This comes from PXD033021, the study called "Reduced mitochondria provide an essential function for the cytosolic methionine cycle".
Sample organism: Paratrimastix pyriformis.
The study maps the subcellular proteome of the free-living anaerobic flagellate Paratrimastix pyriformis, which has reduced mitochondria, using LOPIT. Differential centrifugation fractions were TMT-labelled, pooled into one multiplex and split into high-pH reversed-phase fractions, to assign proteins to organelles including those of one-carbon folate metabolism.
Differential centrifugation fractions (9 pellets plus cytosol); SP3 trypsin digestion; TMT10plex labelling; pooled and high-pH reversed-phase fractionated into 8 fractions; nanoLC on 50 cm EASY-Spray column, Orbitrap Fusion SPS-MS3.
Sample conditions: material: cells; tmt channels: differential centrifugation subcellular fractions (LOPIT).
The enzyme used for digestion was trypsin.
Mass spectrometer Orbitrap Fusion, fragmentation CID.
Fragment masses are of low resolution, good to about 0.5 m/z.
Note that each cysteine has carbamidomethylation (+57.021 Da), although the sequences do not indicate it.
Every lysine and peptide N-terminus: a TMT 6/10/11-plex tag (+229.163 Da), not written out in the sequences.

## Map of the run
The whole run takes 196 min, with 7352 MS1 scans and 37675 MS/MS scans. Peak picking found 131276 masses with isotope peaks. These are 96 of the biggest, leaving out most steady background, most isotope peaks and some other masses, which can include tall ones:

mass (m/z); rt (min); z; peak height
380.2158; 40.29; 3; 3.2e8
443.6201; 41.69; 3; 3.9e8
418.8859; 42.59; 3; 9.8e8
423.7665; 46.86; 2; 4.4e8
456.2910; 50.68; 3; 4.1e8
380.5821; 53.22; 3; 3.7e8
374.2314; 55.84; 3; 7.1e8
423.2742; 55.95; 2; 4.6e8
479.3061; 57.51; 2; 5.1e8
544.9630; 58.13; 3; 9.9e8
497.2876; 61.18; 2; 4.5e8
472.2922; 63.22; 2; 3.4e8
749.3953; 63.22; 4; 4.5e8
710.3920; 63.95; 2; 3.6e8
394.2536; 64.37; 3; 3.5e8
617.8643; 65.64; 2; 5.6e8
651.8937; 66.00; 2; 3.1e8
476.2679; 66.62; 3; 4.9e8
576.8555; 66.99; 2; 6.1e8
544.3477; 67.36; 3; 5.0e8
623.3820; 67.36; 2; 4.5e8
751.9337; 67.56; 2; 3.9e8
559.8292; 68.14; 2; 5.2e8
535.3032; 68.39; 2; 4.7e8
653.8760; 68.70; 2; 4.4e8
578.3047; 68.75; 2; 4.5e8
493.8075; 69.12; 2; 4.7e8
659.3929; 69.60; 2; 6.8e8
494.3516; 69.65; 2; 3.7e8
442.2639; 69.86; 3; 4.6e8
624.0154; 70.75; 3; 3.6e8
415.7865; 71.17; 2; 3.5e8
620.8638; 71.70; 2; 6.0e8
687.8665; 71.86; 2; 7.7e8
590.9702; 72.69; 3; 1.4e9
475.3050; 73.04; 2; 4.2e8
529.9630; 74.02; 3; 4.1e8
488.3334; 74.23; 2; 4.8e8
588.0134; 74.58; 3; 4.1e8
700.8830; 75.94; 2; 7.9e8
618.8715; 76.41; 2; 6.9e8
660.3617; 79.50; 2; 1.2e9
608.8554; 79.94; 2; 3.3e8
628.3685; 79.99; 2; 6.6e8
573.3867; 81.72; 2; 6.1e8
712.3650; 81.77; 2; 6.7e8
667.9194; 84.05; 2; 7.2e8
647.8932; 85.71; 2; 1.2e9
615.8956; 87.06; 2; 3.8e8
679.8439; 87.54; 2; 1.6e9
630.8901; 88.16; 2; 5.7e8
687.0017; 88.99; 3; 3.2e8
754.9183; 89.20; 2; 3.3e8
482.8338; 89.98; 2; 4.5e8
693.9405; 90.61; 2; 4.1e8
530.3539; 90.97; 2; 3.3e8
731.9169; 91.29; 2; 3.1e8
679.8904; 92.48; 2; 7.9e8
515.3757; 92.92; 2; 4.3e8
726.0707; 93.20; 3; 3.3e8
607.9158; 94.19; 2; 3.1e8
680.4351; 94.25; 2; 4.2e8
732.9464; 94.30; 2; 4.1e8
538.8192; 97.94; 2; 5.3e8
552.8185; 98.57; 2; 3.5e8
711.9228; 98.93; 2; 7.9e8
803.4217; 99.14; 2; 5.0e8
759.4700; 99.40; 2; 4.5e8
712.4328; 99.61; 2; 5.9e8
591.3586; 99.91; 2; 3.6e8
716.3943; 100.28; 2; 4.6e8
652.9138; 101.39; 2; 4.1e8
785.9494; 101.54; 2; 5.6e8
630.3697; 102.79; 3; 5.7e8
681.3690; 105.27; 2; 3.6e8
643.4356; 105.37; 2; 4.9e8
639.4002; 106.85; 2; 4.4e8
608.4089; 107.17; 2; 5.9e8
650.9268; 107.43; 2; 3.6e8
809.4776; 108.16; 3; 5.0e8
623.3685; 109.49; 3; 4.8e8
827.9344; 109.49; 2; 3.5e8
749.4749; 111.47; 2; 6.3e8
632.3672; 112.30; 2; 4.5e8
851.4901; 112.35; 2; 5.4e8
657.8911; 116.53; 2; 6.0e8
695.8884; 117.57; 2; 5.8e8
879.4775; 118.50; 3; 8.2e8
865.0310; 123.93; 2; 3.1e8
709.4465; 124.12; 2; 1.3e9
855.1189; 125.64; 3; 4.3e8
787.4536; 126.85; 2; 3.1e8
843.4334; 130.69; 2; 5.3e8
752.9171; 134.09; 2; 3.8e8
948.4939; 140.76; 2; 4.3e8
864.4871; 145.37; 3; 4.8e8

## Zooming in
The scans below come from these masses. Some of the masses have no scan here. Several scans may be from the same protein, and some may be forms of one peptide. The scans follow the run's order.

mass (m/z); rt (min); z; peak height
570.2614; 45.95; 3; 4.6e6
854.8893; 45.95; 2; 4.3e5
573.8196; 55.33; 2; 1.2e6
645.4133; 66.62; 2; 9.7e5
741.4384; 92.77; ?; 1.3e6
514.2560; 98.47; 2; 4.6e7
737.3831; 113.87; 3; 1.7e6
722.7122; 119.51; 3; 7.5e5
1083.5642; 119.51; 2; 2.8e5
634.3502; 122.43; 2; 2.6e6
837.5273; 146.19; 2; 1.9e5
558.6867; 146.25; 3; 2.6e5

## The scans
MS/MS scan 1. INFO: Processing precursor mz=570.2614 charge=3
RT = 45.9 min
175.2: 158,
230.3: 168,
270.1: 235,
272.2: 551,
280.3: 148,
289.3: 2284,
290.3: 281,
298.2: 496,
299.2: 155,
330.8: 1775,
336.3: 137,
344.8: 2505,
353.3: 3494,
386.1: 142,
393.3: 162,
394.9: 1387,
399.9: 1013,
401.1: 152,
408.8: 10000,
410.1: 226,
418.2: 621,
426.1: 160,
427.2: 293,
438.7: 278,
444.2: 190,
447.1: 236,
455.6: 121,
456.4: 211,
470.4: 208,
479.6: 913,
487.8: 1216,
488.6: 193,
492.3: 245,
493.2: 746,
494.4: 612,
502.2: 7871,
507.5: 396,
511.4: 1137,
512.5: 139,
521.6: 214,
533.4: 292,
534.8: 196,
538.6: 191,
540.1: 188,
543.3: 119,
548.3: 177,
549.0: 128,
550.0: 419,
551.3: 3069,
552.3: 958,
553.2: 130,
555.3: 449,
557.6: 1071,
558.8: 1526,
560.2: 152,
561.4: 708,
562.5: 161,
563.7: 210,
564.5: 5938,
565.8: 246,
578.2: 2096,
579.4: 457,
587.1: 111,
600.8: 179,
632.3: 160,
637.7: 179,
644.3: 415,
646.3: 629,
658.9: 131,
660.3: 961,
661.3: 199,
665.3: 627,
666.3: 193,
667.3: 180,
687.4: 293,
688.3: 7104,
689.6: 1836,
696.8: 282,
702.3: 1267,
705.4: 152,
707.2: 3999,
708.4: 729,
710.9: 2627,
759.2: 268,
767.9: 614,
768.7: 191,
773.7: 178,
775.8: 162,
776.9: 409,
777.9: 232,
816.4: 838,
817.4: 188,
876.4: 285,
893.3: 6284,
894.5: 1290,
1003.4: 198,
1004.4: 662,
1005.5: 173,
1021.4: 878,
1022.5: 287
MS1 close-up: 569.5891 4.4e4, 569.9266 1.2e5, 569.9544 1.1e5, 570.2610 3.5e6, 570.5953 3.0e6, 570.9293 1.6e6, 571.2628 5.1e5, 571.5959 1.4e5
Call: YTGHQWECENR (prob. 0.99)
From: Protein transport protein SEC13 (PAPYR_3823, A0ABQ8ULM1)
Ions assigned:
ion	m/z
y2	289.3
y3	418.2
y4	578.2
y5	707.2
y6	893.3
y6++	447.1
y7	1021.4
y7++	511.4
b3	551.3
b4	688.3
b4++	344.8
b5	816.4
b5++	408.8
b6++	502.2
b8++	646.3
b9++	710.9
b10++	767.9
y2-NH3	272.2
y7-NH3	1004.4
a4	660.3
b5-H2O++ or y9-H2O+++	399.9
b9-NH3++ or b9-H2O++	702.3
precursor-H2O+++	564.5
b3 isotope	552.3
y4 isotope	579.4
y5 isotope	708.4
b5 isotope	817.4
y6 isotope	894.5
y7-NH3 isotope	1005.5
y7 isotope	1022.5

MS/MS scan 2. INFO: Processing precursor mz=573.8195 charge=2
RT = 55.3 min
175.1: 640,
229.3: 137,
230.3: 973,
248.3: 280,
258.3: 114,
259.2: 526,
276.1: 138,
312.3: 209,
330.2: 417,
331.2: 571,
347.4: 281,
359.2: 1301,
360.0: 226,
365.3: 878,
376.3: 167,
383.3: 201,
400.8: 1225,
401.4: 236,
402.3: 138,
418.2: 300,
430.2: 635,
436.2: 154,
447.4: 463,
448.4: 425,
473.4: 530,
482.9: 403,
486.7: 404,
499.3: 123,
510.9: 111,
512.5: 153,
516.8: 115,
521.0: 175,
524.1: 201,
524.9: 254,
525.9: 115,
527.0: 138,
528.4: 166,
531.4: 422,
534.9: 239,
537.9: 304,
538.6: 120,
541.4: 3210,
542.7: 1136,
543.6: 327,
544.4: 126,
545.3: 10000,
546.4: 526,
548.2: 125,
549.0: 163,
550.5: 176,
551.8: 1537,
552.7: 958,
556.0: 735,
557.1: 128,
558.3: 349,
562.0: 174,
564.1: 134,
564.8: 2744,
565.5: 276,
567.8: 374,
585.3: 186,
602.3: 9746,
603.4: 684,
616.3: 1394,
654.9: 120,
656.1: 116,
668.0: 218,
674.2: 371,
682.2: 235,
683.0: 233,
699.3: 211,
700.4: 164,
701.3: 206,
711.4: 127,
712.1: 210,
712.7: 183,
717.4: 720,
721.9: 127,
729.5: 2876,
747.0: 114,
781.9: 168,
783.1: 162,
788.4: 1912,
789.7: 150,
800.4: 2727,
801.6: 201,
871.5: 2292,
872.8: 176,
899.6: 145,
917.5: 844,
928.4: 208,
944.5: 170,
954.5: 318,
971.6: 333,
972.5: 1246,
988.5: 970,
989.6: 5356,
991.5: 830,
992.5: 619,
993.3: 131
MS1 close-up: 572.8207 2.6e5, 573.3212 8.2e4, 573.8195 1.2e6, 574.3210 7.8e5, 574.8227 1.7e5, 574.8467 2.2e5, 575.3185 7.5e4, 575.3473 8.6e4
Call: EADALAATR (prob. 0.99)
From: WASH complex subunit CCDC53 (PAPYR_6348, A0ABQ8UI49)
Ions assigned:
ion	m/z
y1	175.1
y4	418.2
y5	531.4
y6	602.3
y7	717.4
y8	788.4
b1	359.2
b2	430.2
b3	545.3
b4	616.3
b5	729.5
b6	800.4
b7	871.5
b8	972.5
y2-NH3	259.2
y3-NH3	330.2
y7-H2O	699.3
b8-H2O	954.5
a1	331.2
precursor-H2O++	564.8
b3 isotope	546.4
y6 isotope	603.4
b6 isotope	801.6

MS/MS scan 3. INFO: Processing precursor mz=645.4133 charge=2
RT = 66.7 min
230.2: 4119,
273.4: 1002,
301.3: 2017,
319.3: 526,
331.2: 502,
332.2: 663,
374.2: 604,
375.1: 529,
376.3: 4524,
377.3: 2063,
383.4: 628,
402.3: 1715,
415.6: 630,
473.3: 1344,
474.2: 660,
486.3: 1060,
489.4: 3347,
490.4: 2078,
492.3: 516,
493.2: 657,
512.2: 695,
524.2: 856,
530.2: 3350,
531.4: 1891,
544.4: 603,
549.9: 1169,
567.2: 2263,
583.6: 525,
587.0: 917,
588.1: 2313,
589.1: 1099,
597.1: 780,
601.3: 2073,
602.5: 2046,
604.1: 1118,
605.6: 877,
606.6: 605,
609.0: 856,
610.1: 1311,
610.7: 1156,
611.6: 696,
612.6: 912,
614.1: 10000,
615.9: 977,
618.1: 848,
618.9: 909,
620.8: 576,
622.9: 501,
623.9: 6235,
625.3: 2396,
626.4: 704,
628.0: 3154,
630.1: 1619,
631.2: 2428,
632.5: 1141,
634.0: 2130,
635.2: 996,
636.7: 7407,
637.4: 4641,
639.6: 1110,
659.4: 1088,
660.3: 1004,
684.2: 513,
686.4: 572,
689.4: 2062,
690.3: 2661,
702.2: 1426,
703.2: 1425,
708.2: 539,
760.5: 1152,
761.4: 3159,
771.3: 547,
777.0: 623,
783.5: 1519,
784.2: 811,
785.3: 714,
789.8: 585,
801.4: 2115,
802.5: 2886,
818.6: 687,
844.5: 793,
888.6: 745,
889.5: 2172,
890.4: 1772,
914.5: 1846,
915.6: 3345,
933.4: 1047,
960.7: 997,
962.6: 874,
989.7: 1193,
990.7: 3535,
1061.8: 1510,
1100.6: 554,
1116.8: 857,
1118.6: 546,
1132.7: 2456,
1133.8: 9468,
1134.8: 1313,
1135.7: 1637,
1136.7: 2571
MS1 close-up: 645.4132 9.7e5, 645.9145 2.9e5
Call: ATQATVLK (prob. 0.99)
From: WASH complex subunit CCDC53 (PAPYR_6348, A0ABQ8UI49)
Ions assigned:
ion	m/z
y1	376.3
y2	489.4
y4	689.4
y5	760.5
y6	888.6
y7	989.7
b1	301.3
b2	402.3
b3	530.2
b4	601.3
b5	702.2
b6	801.4
b7	914.5
b3-H2O	512.2
b6-H2O	783.5
a2	374.2
precursor-H2O++	636.7

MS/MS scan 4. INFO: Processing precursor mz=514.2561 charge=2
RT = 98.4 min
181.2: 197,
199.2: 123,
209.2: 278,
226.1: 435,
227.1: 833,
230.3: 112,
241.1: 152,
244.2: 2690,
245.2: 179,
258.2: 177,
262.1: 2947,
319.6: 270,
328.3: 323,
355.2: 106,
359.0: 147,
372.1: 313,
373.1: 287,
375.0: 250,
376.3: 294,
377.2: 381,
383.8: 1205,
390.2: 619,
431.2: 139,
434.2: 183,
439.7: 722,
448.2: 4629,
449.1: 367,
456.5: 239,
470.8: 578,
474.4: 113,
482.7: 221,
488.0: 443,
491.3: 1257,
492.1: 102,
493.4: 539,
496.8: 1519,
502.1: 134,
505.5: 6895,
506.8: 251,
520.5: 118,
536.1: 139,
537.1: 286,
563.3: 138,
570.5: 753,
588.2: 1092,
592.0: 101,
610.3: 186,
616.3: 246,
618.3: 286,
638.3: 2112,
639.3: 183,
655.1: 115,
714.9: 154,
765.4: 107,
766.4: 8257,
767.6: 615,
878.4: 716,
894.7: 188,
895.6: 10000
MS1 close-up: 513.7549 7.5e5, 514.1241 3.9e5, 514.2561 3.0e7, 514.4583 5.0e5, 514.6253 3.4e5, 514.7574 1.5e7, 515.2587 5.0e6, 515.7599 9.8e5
Call: unidentified

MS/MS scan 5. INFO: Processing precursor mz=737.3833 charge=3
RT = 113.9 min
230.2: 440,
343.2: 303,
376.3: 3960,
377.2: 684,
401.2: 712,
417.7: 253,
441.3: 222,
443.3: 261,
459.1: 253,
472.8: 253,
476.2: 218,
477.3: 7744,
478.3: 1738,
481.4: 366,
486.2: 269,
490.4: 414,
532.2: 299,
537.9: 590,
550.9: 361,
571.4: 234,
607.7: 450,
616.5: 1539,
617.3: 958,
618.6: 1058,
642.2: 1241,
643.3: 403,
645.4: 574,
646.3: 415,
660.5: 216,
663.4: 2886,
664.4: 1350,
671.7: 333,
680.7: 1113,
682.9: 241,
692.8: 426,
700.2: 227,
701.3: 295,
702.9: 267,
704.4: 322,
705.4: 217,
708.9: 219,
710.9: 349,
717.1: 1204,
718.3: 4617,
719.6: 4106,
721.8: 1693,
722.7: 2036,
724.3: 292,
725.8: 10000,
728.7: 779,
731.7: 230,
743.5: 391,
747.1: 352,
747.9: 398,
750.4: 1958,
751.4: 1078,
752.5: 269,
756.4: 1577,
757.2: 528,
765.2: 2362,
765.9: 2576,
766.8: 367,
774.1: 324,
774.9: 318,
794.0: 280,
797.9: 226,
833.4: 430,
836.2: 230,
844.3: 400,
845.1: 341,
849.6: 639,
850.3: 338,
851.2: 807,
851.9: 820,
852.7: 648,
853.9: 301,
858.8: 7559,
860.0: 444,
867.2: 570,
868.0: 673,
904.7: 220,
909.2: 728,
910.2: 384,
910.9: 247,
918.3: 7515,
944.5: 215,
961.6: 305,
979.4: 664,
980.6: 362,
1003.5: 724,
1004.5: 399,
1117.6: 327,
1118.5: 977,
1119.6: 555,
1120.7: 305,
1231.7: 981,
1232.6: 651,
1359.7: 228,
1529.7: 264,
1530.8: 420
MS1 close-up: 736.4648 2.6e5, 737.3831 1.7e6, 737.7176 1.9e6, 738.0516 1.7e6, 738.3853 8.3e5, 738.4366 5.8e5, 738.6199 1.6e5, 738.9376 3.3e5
Call: AANMTPGMDLQTSWTK (prob. 0.99)
From: Uncharacterized protein (PAPYR_7905, A0ABQ8UBX1)
Ions assigned:
ion	m/z
y1	376.3
y2	477.3
y3	663.4
y4	750.4
y6	979.4
b3	486.2
b5	718.3
b8	1003.5
b9	1118.5
b10	1231.7
b10++	616.5
b11	1359.7
b11++	680.7
b15++	918.3
y3-H2O	645.4
y5-H2O	833.4
b5-NH3	701.3
b12-H2O++	721.8
b13-H2O	1529.7
b13-H2O++	765.2
b14-H2O++	858.8
y1 isotope	377.2
y2 isotope	478.3
y3 isotope	664.4
y4 isotope	751.4
y6 isotope	980.6
b8 isotope	1004.5
b9 isotope	1119.6
b10 isotope	1232.6

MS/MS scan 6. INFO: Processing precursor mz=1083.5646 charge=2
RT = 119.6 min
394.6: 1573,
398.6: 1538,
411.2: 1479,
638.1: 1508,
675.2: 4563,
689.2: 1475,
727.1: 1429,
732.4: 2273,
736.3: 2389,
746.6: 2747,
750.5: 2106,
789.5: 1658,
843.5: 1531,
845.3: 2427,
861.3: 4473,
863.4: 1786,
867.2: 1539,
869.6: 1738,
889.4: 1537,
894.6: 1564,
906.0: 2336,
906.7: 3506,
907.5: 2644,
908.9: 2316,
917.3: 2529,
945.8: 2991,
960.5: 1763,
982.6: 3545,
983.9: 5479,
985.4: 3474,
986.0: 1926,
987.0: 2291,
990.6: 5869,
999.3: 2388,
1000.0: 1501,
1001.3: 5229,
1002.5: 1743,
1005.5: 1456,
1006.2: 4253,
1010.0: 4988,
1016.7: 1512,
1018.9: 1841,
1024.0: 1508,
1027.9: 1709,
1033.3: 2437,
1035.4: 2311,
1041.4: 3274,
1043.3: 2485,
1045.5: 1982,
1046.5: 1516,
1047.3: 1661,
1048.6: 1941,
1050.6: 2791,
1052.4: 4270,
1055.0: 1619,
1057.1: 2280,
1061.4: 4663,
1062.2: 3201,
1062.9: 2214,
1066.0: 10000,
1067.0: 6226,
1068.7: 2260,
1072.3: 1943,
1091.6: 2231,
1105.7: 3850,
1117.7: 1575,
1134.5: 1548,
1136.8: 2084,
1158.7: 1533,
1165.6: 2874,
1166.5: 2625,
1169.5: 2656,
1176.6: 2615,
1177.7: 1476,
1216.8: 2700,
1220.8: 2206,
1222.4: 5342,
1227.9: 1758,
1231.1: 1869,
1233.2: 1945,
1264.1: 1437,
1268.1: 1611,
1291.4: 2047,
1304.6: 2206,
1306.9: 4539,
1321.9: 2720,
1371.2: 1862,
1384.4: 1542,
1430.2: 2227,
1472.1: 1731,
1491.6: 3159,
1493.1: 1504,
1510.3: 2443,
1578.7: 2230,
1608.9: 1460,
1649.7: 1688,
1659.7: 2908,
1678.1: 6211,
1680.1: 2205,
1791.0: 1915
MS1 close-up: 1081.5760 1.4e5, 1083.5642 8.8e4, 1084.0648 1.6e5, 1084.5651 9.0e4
Call: MQGEGLTDDEAMAVLK (prob. 0.99)
From: WASH complex subunit CCDC53 (PAPYR_6348, A0ABQ8UI49)
Ions assigned:
ion	m/z
y6	861.3
y7	990.6
y8	1105.7
y12	1491.6
y12++	746.6
y14	1678.1
b4	675.2
b5	732.4
b6	845.3
b8	1061.4
b9	1176.6
b13	1578.7
b15	1791.0
y6-H2O	843.5
y10-NH3	1304.6
b14-H2O or y14-H2O	1659.7
b8 isotope	1062.2
b9 isotope	1177.7

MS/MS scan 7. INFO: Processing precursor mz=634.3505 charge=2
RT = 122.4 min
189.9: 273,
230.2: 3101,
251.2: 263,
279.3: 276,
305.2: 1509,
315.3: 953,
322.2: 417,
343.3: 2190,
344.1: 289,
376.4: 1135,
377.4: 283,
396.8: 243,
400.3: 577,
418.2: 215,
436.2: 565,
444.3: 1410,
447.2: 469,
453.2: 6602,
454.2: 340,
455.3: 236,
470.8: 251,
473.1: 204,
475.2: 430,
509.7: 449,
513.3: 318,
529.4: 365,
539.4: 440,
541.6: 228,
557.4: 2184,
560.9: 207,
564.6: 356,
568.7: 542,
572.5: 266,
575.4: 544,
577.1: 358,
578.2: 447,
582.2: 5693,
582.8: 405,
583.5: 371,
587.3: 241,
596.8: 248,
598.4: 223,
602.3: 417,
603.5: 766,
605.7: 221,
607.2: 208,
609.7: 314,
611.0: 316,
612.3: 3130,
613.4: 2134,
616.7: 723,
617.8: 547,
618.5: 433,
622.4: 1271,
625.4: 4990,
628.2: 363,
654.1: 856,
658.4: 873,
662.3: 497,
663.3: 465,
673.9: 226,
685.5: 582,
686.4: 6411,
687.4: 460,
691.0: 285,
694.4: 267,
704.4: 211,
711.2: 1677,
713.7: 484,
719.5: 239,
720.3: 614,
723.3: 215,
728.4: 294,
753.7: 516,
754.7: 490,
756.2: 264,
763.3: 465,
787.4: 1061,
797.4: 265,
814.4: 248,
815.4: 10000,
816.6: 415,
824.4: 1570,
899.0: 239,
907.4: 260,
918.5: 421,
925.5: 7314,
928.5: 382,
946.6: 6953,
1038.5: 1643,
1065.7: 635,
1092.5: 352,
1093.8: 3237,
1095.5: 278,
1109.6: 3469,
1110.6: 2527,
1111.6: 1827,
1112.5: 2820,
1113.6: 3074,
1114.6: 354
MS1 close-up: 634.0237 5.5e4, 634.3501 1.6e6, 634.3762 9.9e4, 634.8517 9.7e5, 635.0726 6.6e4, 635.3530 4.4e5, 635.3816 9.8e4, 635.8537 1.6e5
Call: LTLEEMFR (prob. 0.99)
From: UDP-glucose 4-epimerase (PAPYR_701, A0ABQ8UY48)
Ions assigned:
ion	m/z
y2	322.2
y3	453.2
y4	582.2
y5	711.2
y6	824.4
y7	925.5
b1	343.3
b2	444.3
b3	557.4
b4	686.4
b5	815.4
b6	946.6
y2-NH3	305.2
y3-NH3	436.2
y7-H2O	907.4
b3-H2O	539.4
b5-H2O	797.4
b6-H2O	928.5
a1	315.3
a3	529.4
a5	787.4
a6	918.5
precursor-H2O++	625.4
y3 isotope	454.2
b4 isotope	687.4
b5 isotope	816.6

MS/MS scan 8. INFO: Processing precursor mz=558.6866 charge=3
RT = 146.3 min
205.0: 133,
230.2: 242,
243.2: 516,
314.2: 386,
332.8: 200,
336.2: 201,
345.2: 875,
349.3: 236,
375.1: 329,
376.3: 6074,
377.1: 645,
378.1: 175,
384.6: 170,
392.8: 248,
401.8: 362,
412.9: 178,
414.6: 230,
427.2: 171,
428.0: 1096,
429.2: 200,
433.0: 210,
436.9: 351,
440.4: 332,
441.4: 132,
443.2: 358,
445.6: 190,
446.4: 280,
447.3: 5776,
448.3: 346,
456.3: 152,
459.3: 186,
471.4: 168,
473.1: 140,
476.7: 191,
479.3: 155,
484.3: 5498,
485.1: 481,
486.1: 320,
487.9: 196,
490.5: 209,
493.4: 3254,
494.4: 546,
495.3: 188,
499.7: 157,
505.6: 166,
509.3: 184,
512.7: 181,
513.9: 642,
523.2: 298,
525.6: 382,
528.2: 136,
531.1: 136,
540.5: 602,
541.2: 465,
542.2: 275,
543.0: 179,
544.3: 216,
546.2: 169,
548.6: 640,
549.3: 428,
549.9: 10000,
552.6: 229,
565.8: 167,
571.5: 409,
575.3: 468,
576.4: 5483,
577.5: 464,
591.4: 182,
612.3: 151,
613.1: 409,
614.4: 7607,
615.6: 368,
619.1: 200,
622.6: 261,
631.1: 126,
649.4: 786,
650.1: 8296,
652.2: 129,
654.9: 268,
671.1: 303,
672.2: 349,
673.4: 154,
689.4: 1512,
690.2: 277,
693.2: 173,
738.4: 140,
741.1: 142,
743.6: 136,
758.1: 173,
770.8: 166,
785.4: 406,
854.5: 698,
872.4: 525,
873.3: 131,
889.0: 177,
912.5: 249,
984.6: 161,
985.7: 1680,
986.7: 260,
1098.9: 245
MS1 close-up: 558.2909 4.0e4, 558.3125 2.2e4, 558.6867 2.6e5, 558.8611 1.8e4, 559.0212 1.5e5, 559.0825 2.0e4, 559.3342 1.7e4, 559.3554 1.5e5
Call: LEVTLSLLEAK (prob. 0.99)
From: WASH complex subunit CCDC53 (PAPYR_6348, A0ABQ8UI49)
Ions assigned:
ion	m/z
y1	376.3
y2	447.3
y3	576.4
y4	689.4
y4++	345.2
y5++	401.8
b3	571.5
b7	985.7
b7++	493.4
b8	1098.9
b8++	549.9
b9++	614.4
b10++	650.1
b6-H2O++	428.0
b7-H2O++	484.3
y2 isotope	448.3
y3 isotope	577.5
y4 isotope	690.2
b7 isotope	986.7

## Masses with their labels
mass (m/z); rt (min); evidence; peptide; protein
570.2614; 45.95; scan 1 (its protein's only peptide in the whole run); YTGHQWECENR; Protein transport protein SEC13 (A0ABQ8ULM1) (rests on one peptide)
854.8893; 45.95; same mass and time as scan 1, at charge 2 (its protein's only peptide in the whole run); YTGHQWECENR; Protein transport protein SEC13 (A0ABQ8ULM1) (rests on one peptide)
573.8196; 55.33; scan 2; EADALAATR; WASH complex subunit CCDC53 (A0ABQ8UI49)
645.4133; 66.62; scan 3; ATQATVLK; WASH complex subunit CCDC53 (A0ABQ8UI49)
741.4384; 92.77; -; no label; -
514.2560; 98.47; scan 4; no label; -
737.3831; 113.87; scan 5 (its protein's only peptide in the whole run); AANMTPGMDLQTSWTK; Uncharacterized protein (A0ABQ8UBX1) (rests on one peptide)
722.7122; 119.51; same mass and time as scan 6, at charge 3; MQGEGLTDDEAMAVLK; WASH complex subunit CCDC53 (A0ABQ8UI49)
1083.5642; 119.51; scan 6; MQGEGLTDDEAMAVLK; WASH complex subunit CCDC53 (A0ABQ8UI49)
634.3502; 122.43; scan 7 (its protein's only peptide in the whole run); LTLEEMFR; UDP-glucose 4-epimerase (A0ABQ8UY48) (rests on one peptide)
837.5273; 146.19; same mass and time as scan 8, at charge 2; LEVTLSLLEAK; WASH complex subunit CCDC53 (A0ABQ8UI49)
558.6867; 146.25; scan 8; LEVTLSLLEAK; WASH complex subunit CCDC53 (A0ABQ8UI49)

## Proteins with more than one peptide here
- Scans 2, 3, 6 and 8: 4 peptides of WASH complex subunit CCDC53 (PAPYR_6348, A0ABQ8UI49). These scans cover residues 731-739, 923-930, 1698-1708 and 1847-1862 of its 1883 residues.